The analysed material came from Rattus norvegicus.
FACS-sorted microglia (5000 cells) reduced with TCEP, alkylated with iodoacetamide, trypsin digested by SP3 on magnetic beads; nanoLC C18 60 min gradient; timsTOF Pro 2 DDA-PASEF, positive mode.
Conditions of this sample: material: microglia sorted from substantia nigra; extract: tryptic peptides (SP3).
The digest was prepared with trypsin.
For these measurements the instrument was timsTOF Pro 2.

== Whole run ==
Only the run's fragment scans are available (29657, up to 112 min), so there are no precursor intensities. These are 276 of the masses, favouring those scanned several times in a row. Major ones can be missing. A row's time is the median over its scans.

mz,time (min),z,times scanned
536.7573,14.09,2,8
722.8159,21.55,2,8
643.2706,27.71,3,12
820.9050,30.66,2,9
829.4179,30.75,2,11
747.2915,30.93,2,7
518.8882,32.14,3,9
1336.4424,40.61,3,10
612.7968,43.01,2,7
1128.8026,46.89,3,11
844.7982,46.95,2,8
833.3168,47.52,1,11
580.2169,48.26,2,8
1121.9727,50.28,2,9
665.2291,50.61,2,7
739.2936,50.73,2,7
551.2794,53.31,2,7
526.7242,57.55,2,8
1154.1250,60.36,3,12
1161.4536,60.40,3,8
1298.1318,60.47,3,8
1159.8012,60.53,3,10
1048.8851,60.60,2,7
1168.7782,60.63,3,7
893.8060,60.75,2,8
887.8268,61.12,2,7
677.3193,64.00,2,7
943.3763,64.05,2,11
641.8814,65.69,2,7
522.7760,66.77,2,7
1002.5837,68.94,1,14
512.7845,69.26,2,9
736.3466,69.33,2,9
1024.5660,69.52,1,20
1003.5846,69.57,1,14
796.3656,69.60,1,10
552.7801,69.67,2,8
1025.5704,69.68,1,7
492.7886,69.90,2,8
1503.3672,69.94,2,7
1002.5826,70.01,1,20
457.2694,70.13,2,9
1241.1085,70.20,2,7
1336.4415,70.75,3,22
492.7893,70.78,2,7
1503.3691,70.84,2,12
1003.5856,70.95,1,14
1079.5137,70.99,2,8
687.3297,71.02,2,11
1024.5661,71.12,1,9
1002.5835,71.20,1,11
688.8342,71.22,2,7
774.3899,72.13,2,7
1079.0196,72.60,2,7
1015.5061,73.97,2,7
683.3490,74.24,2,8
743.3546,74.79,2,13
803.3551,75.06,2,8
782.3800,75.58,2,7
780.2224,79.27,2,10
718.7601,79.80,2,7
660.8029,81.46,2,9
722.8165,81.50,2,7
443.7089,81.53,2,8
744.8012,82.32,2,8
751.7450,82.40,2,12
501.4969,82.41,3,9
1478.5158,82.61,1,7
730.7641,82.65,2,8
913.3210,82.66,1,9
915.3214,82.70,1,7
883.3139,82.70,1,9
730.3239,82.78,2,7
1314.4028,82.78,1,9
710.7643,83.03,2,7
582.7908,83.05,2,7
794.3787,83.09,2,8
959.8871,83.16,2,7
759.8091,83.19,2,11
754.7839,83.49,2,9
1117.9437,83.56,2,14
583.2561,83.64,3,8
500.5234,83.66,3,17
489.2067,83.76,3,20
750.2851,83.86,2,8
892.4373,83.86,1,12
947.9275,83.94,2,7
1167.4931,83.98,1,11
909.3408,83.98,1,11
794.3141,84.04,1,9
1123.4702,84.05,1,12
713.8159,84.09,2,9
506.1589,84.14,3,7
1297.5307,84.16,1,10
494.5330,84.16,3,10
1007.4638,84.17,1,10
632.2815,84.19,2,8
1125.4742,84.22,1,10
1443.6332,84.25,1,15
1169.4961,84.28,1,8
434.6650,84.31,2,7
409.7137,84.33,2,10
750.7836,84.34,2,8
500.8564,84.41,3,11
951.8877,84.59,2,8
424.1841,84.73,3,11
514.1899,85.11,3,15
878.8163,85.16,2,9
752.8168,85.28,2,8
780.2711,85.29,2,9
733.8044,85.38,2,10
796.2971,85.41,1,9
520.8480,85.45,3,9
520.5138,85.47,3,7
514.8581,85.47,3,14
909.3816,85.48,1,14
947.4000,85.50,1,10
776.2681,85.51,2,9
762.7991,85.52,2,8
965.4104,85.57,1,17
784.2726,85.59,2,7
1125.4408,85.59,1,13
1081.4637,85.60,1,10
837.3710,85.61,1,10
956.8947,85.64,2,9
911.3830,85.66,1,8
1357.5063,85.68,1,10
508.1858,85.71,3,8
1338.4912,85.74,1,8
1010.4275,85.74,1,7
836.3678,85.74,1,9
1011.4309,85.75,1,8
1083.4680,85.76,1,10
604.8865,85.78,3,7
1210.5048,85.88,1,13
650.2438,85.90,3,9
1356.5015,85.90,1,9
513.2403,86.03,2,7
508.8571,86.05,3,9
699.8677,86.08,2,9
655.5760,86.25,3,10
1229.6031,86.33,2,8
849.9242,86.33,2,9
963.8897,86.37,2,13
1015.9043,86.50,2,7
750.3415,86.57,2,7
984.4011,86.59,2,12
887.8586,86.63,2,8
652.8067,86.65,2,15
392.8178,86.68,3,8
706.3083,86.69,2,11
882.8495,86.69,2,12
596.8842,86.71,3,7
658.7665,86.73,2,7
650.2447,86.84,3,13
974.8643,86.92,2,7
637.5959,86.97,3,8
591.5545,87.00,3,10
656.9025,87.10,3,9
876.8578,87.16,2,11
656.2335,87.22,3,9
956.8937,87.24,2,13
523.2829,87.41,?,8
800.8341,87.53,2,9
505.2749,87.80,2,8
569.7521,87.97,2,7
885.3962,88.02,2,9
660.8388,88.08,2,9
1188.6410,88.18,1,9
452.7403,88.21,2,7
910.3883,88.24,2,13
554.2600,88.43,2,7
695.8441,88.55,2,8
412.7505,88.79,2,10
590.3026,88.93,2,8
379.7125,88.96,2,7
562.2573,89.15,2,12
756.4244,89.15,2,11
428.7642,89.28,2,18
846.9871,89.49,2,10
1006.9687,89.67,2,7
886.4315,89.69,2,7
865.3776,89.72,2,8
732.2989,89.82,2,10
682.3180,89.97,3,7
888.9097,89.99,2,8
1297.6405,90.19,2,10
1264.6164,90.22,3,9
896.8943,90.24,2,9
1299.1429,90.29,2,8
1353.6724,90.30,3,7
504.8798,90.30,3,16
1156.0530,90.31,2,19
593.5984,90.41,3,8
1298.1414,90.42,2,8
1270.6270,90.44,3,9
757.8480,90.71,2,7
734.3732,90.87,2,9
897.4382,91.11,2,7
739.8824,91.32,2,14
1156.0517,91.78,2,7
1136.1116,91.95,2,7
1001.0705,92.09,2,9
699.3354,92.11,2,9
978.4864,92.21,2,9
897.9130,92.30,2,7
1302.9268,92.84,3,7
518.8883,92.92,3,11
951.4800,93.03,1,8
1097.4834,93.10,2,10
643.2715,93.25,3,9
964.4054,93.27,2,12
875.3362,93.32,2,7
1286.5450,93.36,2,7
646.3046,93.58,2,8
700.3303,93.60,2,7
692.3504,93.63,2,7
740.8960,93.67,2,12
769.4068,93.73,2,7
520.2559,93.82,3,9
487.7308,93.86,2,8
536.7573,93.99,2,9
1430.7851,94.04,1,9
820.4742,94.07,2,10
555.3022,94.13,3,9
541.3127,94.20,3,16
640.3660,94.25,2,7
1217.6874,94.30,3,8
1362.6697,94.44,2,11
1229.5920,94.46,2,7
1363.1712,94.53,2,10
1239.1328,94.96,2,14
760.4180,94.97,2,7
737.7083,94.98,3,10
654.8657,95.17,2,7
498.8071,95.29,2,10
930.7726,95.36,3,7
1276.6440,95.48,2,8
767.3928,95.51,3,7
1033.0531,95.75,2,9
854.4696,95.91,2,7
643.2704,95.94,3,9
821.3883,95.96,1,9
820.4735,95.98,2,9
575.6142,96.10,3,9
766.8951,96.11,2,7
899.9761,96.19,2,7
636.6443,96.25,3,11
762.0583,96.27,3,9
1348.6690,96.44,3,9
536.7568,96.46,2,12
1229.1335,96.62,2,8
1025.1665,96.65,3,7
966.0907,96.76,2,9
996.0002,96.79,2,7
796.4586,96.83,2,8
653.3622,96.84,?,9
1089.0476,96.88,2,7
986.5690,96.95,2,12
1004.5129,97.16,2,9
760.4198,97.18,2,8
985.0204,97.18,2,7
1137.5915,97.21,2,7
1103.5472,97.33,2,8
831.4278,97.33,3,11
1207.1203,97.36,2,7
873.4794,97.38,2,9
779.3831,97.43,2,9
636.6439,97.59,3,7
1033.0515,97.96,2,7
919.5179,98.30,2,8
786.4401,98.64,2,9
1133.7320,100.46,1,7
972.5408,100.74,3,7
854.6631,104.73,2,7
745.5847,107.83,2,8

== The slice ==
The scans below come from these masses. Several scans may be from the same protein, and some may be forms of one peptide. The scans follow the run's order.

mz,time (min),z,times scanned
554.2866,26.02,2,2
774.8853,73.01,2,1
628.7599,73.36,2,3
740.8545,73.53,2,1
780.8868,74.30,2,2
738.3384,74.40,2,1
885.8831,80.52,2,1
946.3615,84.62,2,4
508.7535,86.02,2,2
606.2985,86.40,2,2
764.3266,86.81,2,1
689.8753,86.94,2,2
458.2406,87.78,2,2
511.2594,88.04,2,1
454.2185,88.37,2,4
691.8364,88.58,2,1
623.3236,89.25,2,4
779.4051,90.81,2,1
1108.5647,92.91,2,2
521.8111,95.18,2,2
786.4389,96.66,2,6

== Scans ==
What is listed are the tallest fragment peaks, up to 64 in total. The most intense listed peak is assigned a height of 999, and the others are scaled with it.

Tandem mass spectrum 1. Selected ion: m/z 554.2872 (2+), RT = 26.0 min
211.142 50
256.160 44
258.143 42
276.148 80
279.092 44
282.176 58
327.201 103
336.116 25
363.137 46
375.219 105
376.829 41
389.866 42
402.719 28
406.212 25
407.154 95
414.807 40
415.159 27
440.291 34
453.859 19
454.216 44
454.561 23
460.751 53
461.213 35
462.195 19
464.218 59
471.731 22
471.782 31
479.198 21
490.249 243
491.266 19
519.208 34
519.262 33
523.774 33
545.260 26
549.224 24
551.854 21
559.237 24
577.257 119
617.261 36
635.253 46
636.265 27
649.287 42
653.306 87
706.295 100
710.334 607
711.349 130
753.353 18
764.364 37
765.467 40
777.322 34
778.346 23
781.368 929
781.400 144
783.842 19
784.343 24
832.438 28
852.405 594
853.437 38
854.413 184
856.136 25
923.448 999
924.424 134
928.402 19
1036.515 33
Peak annotations: 276.15 y2+, 375.22 y3+, 490.25 y4+, 653.31 y5+, 710.33 y6+, 781.37 y7+, 852.41 y8+, 923.45 y9+, 1036.52 y10+, 256.16 b3+, 327.20 b4+, 258.14 y2-H2O+, 336.12 internal GYD, 407.15 internal AGYD
Assignment: ALAAAGYDVEK, probability 0.99
Protein: Histone H1.4 (H1-4, P15865) (or a close relative)

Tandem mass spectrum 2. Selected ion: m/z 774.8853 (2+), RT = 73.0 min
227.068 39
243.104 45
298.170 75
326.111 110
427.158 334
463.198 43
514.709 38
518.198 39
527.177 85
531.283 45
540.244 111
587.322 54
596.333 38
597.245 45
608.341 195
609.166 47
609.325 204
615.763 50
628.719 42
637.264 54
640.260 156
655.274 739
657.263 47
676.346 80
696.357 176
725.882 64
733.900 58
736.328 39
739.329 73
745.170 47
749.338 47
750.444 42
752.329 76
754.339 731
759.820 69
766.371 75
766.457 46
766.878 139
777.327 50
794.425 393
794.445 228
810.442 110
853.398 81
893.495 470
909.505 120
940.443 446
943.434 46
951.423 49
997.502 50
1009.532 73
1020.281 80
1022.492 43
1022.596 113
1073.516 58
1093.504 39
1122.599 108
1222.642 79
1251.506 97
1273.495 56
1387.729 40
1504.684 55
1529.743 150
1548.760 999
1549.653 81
Peak annotations: -
Assignment: unassigned

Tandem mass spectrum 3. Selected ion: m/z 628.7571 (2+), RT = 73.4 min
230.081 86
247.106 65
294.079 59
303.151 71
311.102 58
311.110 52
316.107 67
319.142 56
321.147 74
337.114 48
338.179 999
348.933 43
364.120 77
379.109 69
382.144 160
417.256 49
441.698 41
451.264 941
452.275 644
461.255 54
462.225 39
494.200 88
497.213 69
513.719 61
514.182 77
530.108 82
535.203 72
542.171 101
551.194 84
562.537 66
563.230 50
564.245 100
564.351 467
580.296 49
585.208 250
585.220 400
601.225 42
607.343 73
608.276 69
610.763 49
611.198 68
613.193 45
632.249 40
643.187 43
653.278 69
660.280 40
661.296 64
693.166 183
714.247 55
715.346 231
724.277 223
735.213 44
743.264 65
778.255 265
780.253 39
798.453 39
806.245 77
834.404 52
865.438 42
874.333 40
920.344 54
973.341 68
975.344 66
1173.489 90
Peak annotations: 338.18 y2+, 451.26 y3+, 564.35 y4+, 715.35 y5+, 311.11 b2+, 382.14 b3+, 542.17 b4+, 693.17 b5+, 806.25 b6+, 247.11 b2-CH4SO+, 778.26 a6+, 379.11 internal M[+15.9949]AC[+57.0215]
Assignment: YM[+15.9949]AC[+57.0215]C[+47.9847]LLYR, probability 0.90
Protein: Tubulin alpha-1A chain (Tuba1a, P68370) (or a close relative)

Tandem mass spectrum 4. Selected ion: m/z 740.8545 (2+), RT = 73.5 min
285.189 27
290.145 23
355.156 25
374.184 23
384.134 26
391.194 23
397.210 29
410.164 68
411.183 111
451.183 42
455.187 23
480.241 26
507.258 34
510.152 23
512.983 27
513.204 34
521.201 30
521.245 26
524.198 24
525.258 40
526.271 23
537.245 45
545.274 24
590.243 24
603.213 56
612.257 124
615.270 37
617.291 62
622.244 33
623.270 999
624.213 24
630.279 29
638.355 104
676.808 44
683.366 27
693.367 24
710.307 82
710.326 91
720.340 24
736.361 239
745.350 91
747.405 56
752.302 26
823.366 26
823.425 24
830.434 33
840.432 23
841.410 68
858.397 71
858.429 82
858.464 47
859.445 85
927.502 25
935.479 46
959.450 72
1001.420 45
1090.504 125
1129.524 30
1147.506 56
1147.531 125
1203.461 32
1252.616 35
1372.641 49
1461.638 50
Peak annotations: 411.18 y3+, 623.27 y5+, 736.36 y6+, 1090.50 y9+, 1147.53 y10+, 391.19 b4+, 617.29 b6+, 745.35 b7+, 858.43 b8+, 537.25 y9-NH3++, 1129.52 y10-H2O+, 840.43 b8-H2O+, 841.41 b8-NH3+, 830.43 a8+, 397.21 internal LGPE
Assignment: GYLGPEQLPDC[+47.9847]LK, probability 0.85; something unlisted, probability 0.15
Protein: Malate dehydrogenase, mitochondrial (Mdh2, P04636)

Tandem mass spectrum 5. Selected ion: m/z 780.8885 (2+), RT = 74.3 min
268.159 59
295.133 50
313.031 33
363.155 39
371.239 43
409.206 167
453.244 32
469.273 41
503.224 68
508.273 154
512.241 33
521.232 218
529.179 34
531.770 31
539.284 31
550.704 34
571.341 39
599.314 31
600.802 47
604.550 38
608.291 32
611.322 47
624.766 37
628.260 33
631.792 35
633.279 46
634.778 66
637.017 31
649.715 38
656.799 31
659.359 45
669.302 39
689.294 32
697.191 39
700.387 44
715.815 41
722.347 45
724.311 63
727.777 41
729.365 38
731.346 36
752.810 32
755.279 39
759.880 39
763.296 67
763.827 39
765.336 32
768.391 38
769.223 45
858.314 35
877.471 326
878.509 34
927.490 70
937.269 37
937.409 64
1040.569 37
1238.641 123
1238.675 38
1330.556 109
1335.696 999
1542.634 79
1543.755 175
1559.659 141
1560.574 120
Peak annotations: 409.21 y3+, 508.27 y4+, 877.47 y8+, 1238.64 y11+, 1335.70 y12+, 521.23 b5+, 503.22 b5-H2O+, 937.41 b9-NH3+
Assignment: [-17.0265]-QNPPTYGNVVVFDK, probability 0.90
Protein: Complement C1q subcomponent subunit A (C1qa, P31720)

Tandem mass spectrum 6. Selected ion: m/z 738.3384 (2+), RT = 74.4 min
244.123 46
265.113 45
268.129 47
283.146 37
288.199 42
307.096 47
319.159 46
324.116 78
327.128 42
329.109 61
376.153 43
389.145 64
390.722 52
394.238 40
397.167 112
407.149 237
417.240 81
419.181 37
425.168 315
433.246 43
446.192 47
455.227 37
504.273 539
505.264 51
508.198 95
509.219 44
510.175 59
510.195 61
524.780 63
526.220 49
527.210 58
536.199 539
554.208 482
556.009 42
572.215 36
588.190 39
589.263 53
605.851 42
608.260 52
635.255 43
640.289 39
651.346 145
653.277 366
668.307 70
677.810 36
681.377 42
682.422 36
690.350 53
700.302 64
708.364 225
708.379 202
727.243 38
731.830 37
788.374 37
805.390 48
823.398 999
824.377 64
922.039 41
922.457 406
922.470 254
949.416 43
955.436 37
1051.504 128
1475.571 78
Peak annotations: 288.20 y2+, 417.24 y3+, 504.27 y4+, 651.35 y5+, 708.36 y6+, 823.40 y7+, 922.46 y8+, 1051.50 y9+, 324.12 b3+, 425.17 b4+, 554.21 b5+, 653.28 b6+, 690.35 y6-H2O+, 805.39 y7-H2O+, 307.10 b3-NH3+, 407.15 b4-H2O+, 536.20 b5-H2O+, 635.26 b6-H2O+, 397.17 a4+
Assignment: [-17.0265]-QPDTEVDGFSELR, probability 0.99
Protein: Poly [ADP-ribose] polymerase 1 (Parp1, P27008)

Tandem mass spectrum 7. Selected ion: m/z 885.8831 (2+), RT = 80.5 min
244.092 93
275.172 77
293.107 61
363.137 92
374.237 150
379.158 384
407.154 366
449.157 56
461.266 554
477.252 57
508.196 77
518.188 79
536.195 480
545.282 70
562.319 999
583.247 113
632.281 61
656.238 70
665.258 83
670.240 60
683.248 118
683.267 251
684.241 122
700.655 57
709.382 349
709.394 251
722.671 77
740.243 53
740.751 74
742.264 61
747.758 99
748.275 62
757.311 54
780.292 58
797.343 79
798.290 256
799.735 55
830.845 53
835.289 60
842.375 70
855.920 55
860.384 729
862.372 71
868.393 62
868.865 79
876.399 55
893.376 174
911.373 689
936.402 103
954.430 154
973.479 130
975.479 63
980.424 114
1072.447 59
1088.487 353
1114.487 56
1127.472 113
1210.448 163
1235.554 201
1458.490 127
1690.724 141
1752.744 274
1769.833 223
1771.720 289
Peak annotations: 275.17 y2+, 374.24 y3+, 461.27 y4+, 562.32 y5+, 709.38 y6+, 860.38 y7+, 1088.49 y9+, 1235.55 y10+, 244.09 b3+, 407.15 b4+, 536.20 b5+, 683.27 b6+, 798.29 b7+, 911.37 b8+, 545.28 y5-NH3+, 842.38 y7-H2O+, 518.19 b5-H2O+, 665.26 b6-H2O+, 780.29 b7-H2O+, 893.38 b8-H2O+, 379.16 a4+
Assignment: DAGYEFDIC[+47.9847]FTSVQK, probability 0.90
Protein: Phosphoglycerate mutase 1 (Pgam1, P25113)

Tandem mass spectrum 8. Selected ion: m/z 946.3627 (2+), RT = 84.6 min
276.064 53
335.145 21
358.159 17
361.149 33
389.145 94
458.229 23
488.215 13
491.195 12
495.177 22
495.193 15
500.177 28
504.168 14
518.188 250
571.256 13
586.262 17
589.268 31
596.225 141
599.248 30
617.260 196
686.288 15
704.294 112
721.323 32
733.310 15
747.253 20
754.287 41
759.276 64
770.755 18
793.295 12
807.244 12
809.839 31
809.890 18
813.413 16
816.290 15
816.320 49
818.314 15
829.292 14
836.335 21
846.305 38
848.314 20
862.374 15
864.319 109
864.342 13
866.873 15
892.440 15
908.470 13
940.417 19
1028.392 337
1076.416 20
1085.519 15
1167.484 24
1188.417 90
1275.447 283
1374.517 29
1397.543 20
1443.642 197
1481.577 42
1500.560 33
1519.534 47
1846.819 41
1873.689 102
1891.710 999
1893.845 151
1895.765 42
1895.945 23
Peak annotations: 335.15 y2+, 495.18 y3+, 596.23 y4+, 816.32 y6+, 1028.39 y8+, 1188.42 y9+, 1275.45 y10+, 1374.52 y11+, 276.06 b2+, 389.15 b3+, 518.19 b4+, 617.26 b5+, 704.29 b6+, 864.32 b7+, 1076.42 b9+, 1397.54 b12+, 500.18 b4-H2O+, 599.25 b5-H2O+, 686.29 b6-H2O+, 846.31 b7-H2O+, 361.15 a3+, 1891.71 parent+, 358.16 internal DLE
Assignment: C[+57.0215]DLEVSC[+57.0215]PDGYTC[+57.0215]C[+57.0215]R, probability 0.99
Protein: Progranulin (Grn, P23785)

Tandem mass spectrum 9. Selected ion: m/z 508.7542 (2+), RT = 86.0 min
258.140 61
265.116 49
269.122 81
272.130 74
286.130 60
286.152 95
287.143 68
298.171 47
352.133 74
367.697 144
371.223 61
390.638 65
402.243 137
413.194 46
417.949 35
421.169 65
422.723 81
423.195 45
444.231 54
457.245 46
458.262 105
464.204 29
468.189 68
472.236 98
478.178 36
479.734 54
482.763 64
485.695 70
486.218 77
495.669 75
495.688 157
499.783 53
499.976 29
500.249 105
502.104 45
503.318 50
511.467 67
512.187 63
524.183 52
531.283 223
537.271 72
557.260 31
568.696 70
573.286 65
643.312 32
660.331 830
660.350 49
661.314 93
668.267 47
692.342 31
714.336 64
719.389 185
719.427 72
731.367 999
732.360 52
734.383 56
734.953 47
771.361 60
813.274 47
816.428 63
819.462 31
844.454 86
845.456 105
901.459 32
Peak annotations: 402.24 y3+, 531.28 y4+, 660.33 y5+, 731.37 y6+, 844.45 y7+, 422.72 y7++, 901.46 y8+, 486.22 b5+, 714.34 b7+, 286.15 y2-NH3+, 643.31 y5-NH3+, 258.14 a3+, 500.25 parent-NH3++
Assignment: DGLAEEVQR, probability 0.99
Protein: Internexin neuronal intermediate filament protein, alpha (Ina, G3V8Q2)

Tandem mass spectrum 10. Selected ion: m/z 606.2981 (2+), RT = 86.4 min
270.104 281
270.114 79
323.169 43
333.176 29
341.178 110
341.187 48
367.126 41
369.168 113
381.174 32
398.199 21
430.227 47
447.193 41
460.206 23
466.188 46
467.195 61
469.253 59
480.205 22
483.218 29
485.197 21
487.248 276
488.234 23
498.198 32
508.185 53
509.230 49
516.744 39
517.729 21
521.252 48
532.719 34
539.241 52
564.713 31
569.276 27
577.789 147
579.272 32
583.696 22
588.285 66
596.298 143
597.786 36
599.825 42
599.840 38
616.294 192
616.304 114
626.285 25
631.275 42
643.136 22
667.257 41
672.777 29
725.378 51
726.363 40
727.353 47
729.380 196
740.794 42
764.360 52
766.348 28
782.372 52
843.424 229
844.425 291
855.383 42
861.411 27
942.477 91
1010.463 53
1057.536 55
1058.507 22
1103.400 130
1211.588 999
Peak annotations: 333.18 y3+, 430.23 y4+, 487.25 y5+, 843.42 y8+, 942.48 y9+, 1057.54 y10+, 577.79 y11++, 270.10 b3+, 782.37 b8+, 569.28 y11-NH3++, 466.19 b5-H2O+, 579.27 b6-H2O+, 764.36 b8-H2O+, 861.41 b9-H2O+, 597.79 parent-NH3++, 1211.59 parent+
Assignment: GPDVDLQGPEGK, probability 0.99
Protein: AHNAK nucleoprotein (Ahnak, A0ABK0LFP9)

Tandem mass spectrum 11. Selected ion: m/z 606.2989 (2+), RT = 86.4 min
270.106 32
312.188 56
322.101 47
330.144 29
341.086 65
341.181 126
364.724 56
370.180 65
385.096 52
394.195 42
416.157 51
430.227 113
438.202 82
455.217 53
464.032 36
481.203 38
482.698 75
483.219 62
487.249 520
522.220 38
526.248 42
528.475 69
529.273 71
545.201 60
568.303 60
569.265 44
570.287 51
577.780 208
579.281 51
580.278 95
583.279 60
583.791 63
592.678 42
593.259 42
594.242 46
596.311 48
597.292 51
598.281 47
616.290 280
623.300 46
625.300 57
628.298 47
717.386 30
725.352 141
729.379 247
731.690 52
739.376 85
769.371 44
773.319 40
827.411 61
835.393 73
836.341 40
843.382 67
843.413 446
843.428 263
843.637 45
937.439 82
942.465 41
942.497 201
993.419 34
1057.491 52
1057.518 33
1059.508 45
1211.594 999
The same precursor as scan 10 and at about the same time. Recurring here: that scan's b3+, y4+, y5+, y8+, y9+, y10+ and y11++.
Peak annotations: 430.23 y4+, 487.25 y5+, 843.41 y8+, 942.50 y9+, 1057.52 y10+, 577.78 y11++, 270.11 b3+, 597.29 b6+, 725.35 b7+, 598.28 y6-NH3+, 569.27 y11-NH3++, 579.28 b6-H2O+
Assignment: GPDVDLQGPEGK, probability 0.99
Protein: AHNAK nucleoprotein (Ahnak, A0ABK0LFP9)

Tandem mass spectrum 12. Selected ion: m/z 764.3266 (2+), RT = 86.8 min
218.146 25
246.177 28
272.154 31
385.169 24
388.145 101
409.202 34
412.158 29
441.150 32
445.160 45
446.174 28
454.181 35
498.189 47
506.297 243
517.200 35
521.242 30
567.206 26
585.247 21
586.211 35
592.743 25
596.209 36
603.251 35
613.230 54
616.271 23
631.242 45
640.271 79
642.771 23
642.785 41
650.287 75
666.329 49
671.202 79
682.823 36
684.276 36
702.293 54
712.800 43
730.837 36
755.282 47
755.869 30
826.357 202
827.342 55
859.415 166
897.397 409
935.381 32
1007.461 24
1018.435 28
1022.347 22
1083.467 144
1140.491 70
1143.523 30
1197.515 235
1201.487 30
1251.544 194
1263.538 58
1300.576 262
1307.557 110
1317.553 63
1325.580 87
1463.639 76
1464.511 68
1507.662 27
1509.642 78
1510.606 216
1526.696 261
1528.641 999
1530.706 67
Peak annotations: 246.18 y2+, 506.30 y4+, 666.33 y5+, 826.36 y6+, 897.40 y7+, 1083.47 y8+, 1140.49 y9+, 1197.52 y10+, 1325.58 y11+, 388.15 b4+, 445.16 b5+, 631.24 b6+, 702.29 b7+, 1022.35 b9+, 613.23 b6-H2O+, 684.28 b7-H2O+, 603.25 a6+
Assignment: DSQGGWAC[+57.0215]C[+57.0215]PYVK, probability 0.99
Protein: Progranulin (Grn, P23785)

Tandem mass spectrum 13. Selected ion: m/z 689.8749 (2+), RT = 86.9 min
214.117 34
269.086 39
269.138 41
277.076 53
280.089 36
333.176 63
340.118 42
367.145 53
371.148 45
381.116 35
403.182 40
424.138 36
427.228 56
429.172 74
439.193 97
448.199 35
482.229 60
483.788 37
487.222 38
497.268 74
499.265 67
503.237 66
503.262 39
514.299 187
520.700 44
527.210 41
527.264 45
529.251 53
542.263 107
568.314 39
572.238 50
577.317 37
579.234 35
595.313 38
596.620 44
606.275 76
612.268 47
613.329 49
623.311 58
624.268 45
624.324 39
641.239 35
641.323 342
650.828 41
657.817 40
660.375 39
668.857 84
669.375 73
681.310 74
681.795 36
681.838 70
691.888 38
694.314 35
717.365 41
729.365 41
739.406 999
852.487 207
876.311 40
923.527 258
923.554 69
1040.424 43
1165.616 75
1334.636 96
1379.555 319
Peak annotations: 333.18 y3+, 527.26 y5+, 1165.62 y11+, 739.41 b7+, 852.49 b8+, 623.31 b6-NH3+
Assignment: RGESLPVLHGGEK, probability 0.90
Protein: Alkaline ceramidase (Acer1, A0ABK0LZC2)

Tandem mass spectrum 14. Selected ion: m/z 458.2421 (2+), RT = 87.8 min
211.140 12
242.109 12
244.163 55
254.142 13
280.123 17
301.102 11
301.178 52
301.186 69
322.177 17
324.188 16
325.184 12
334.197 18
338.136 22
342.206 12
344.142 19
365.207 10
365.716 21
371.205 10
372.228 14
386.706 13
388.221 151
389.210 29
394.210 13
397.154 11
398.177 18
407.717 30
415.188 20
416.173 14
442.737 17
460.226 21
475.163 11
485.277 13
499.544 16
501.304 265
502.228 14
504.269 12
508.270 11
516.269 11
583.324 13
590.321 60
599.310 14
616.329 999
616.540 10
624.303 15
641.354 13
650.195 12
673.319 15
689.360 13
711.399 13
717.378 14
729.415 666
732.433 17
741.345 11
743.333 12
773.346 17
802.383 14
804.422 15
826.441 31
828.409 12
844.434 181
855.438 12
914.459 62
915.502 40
Peak annotations: 244.16 y2+, 301.19 y3+, 501.30 y5+, 616.33 y6+, 729.42 y7+, 365.21 y7++, 844.43 y8+, 415.19 b4+, 599.31 y6-NH3+, 711.40 y7-H2O+, 826.44 y8-H2O+, 344.14 internal DLD
Assignment: ADLDVTGPK, probability 0.99
Protein: AHNAK nucleoprotein (Ahnak, A0ABK0LFP9)

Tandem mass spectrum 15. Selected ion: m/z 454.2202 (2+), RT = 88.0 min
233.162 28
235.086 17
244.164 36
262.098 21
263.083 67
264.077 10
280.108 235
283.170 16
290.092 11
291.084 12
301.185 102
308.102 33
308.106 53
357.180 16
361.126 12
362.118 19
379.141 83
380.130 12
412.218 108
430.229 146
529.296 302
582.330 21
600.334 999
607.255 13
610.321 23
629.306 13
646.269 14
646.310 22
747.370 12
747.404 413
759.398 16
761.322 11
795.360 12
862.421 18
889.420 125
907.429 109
Peak annotations: 244.16 y2+, 301.19 y3+, 430.23 y4+, 529.30 y5+, 600.33 y6+, 308.11 b2+, 379.14 b3+, 607.26 b5+, 761.32 b7+, 412.22 y4-H2O+, 582.33 y6-H2O+, 290.09 b2-H2O+, 361.13 b3-H2O+, 646.27 b6-H2O+, 280.11 a2+, 907.43 parent+
Assignment: FC[+57.0215]AVEGPK, probability 0.50; FC[+57.0215]VAEGPK, probability 0.20; something unlisted, probability 0.30

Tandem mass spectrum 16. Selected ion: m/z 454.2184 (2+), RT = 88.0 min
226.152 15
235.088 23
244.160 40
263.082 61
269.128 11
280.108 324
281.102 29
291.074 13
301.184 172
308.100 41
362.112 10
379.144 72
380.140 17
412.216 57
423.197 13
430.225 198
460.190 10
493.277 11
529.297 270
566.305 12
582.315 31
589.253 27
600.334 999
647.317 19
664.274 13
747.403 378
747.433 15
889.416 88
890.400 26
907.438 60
Peak annotations: 301.18 y3+, 430.23 y4+, 529.30 y5+, 600.33 y6+, 379.14 b3+, 664.27 b6+, 226.15 y2-H2O+, 412.22 y4-H2O+, 582.32 y6-H2O+, 280.11 a2+, 907.44 parent+
Assignment: FC[+57.0215]AVEGPK, probability 0.45; FC[+57.0215]VAEGPK, probability 0.30; something unlisted, probability 0.25

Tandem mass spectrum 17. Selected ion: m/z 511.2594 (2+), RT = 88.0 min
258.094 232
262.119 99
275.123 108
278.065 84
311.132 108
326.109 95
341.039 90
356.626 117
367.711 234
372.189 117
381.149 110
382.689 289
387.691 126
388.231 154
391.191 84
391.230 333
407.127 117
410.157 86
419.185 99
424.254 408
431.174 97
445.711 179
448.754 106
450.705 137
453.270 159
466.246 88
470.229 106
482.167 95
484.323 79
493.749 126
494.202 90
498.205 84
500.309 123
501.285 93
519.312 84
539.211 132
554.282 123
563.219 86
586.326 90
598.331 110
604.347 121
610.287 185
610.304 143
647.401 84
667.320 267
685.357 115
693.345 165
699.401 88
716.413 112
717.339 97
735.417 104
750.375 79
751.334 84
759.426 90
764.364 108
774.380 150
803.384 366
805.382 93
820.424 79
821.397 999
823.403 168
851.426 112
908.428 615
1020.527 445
Peak annotations: 466.25 y4+, 610.29 y6+, 667.32 y7+, 764.36 y8+, 382.69 y8++, 821.40 y9+, 908.43 y10+, 803.38 y9-H2O+, 445.71 y10-H2O++
Assignment: LSGPGGSGSFR, probability 0.95
Protein: Internexin neuronal intermediate filament protein, alpha (Ina, G3V8Q2)

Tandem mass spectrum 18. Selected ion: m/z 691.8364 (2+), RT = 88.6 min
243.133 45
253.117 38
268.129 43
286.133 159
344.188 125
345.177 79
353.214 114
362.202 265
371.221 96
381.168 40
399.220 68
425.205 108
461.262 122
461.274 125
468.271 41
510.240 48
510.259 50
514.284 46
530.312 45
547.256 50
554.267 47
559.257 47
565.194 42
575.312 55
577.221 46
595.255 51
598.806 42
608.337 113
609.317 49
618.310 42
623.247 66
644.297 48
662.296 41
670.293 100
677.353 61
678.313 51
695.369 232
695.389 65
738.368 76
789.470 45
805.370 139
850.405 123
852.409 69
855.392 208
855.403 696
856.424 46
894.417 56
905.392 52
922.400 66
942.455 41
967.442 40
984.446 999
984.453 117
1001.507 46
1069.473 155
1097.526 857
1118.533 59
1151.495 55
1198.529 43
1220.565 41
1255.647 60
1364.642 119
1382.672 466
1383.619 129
Peak annotations: 362.20 y3+, 461.27 y4+, 608.34 y5+, 695.37 y6+, 855.40 y7+, 984.45 y8+, 1097.53 y9+, 598.81 y10++, 399.22 b4+, 922.40 b8+, 344.19 y3-H2O+, 345.18 y3-NH3+, 677.35 y6-H2O+, 618.31 y11-H2O++, 268.13 b3-H2O+, 510.26 b5-H2O+, 670.29 b6-H2O+, 243.13 internal IE
Assignment: EGVIEC[+57.0215]SFVQSK, probability 0.99
Protein: Malate dehydrogenase, mitochondrial (Mdh2, P04636)

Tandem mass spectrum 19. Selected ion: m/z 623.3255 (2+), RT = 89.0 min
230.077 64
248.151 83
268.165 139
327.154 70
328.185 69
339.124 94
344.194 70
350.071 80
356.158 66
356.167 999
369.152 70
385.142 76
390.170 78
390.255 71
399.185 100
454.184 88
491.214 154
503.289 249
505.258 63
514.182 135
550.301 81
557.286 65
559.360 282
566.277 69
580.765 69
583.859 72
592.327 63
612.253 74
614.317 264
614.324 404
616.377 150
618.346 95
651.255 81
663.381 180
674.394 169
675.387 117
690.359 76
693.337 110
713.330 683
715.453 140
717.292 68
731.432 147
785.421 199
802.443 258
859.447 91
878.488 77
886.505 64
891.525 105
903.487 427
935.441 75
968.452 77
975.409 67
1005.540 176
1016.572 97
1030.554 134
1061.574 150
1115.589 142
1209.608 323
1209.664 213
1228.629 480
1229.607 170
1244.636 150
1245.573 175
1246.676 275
Peak annotations: 559.36 y5+, 674.39 y6+, 802.44 y7+, 903.49 y8+, 1016.57 y9+, 230.08 b2+, 785.42 y7-NH3+, 614.32 parent-H2O++
Assignment: DNLTQDLGTLR, probability 0.99
Protein: Glial fibrillary acidic protein (Gfap, P47819)

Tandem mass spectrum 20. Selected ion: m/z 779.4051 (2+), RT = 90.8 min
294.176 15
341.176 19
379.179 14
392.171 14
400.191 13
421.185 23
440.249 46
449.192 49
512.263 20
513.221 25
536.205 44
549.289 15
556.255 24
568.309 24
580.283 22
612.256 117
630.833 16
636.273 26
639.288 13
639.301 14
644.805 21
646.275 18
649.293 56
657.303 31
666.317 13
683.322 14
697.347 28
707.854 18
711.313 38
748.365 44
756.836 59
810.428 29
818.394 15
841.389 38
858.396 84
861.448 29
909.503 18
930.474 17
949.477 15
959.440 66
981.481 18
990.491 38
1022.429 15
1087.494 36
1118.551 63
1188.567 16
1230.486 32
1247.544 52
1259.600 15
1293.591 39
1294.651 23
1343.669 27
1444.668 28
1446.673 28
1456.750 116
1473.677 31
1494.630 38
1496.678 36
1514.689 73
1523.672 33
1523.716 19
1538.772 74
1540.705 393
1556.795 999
Peak annotations: 421.19 y3+, 536.21 y4+, 649.29 y5+, 748.37 y6+, 861.45 y7+, 990.49 y8+, 1118.55 y9+, 1456.75 y13+, 341.18 b4+, 440.25 b5+, 568.31 b6+, 697.35 b7+, 810.43 b8+, 909.50 b9+
Assignment: TPAAVQELVLDNC[+57.0215]K, probability 0.99
Protein: Acidic leucine-rich nuclear phosphoprotein 32 family member B (Anp32b, Q9EST6)

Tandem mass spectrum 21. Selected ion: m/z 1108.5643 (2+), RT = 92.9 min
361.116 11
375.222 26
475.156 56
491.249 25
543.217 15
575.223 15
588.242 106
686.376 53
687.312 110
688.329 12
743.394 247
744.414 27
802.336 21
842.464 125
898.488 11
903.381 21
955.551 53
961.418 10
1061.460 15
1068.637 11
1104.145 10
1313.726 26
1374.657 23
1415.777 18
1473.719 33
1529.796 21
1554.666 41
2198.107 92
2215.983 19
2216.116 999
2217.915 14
Peak annotations: 375.22 y3+, 686.38 y6+, 743.39 y7+, 842.46 y8+, 955.55 y9+, 1068.64 y10+, 1313.73 y13+, 1529.80 y15+, 475.16 b5+, 588.24 b6+, 687.31 b7+, 802.34 b8+, 903.38 b9+, 1061.46 b11+, 1374.66 b14+, 1473.72 b15+, 898.49 y18-NH3++, 2216.12 parent+, 361.12 internal C[+57.0215]EA
Assignment: GGC[+57.0215]EAIVDTGTSLLVGPVDEVK, probability 0.99
Protein: Cathepsin D (Ctsd, P24268)

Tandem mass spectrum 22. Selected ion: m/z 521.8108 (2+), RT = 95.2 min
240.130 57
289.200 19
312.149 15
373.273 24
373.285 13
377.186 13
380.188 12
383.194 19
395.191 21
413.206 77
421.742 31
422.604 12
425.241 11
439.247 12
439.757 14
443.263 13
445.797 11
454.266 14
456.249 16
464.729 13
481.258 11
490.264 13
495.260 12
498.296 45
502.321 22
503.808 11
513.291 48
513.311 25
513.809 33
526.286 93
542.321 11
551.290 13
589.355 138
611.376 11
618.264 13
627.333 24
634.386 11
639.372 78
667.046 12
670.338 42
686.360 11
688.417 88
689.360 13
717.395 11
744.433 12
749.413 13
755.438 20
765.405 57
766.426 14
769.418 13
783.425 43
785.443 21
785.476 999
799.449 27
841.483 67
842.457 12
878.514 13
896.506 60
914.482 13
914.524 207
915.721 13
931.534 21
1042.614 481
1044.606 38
Peak annotations: 373.29 y3+, 502.32 y4+, 589.36 y5+, 688.42 y6+, 785.48 y7+, 914.52 y8+, 454.27 b4+, 670.34 b6+, 783.43 b7+, 896.51 b8+, 240.13 b2-H2O+, 765.41 b7-H2O+, 439.76 b8-H2O++, 513.29 parent-NH3++, 1042.61 parent+, 413.21 internal EPVS, 526.29 internal PVSEL, 639.37 internal PVSELL
Assignment: KEPVSELLK, probability 0.99
Protein: Cathepsin D (Ctsd, P24268)

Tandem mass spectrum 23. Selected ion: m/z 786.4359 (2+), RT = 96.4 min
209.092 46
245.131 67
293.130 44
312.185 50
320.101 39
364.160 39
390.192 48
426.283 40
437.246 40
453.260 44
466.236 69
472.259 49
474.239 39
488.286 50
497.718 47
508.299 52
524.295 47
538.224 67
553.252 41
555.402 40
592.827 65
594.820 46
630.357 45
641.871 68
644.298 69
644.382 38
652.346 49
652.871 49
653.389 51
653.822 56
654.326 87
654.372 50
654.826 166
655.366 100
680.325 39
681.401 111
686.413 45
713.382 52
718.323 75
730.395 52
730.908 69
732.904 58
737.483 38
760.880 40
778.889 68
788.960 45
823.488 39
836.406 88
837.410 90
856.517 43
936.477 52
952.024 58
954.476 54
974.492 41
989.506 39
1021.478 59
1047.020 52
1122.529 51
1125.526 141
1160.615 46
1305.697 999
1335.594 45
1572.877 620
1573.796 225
Peak annotations: 466.24 y4+, 680.33 y6+, 836.41 y8+, 989.51 y10-NH3+, 837.41 y8+ isotope
Assignment: IPELLAVGVVDSMTK, probability 0.60; something unlisted, probability 0.40
Protein: Leukocyte elastase inhibitor A (Serpinb1a, Q4G075), if the peptide is right

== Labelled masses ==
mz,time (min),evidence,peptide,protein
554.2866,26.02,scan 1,ALAAAGYDVEK,H1-4 (or a close relative)
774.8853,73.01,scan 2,unknown,-
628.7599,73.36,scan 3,YM[+15.9949]AC[+57.0215]C[+47.9847]LLYR,Tuba1a (or a close relative)
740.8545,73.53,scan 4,GYLGPEQLPDC[+47.9847]LK,Mdh2
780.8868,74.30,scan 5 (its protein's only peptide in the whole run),[-17.0265]-QNPPTYGNVVVFDK,C1qa (rests on one peptide)
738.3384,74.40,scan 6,[-17.0265]-QPDTEVDGFSELR,Parp1
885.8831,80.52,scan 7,DAGYEFDIC[+47.9847]FTSVQK,Pgam1
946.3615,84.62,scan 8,C[+57.0215]DLEVSC[+57.0215]PDGYTC[+57.0215]C[+57.0215]R,Grn
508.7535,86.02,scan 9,DGLAEEVQR,Ina
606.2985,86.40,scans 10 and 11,GPDVDLQGPEGK,Ahnak
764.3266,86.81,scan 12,DSQGGWAC[+57.0215]C[+57.0215]PYVK,Grn
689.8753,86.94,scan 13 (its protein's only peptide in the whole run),RGESLPVLHGGEK,Acer1 (rests on one peptide)
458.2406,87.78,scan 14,ADLDVTGPK,Ahnak
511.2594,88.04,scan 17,LSGPGGSGSFR,Ina
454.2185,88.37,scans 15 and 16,FC[+57.0215]AVEGPK (uncertain),-
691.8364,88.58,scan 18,EGVIEC[+57.0215]SFVQSK,Mdh2
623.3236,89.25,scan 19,DNLTQDLGTLR,Gfap
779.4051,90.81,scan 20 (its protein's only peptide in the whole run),TPAAVQELVLDNC[+57.0215]K,Anp32b (rests on one peptide)
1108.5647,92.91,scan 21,GGC[+57.0215]EAIVDTGTSLLVGPVDEVK,Ctsd
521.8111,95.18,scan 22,KEPVSELLK,Ctsd
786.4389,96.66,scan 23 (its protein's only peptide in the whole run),IPELLAVGVVDSMTK (uncertain),"Serpinb1a, if the peptide is right (rests on one peptide)"

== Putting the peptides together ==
- Scans 4 and 18: 2 peptides of Malate dehydrogenase, mitochondrial (Mdh2, P04636). These scans cover residues 79-91 and 270-281 of its 338 residues.
- Scans 8 and 12: 2 peptides of Progranulin (Grn, P23785). These scans cover residues 281-295 and 531-543 of its 588 residues.
- Scans 9 and 17: 2 peptides of Internexin neuronal intermediate filament protein, alpha (Ina, G3V8Q2). These scans cover residues 29-39 and 169-177 of its 506 residues.
- Scans 10, 11 and 14: 2 peptides of AHNAK nucleoprotein (Ahnak, A0ABK0LFP9). These scans cover residues 4082-4090 and 5021-5032 of its 5678 residues.
- Scans 21 and 22: 2 peptides of Cathepsin D (Ctsd, P24268). These scans cover residues 64-72 and 283-304 of its 407 residues.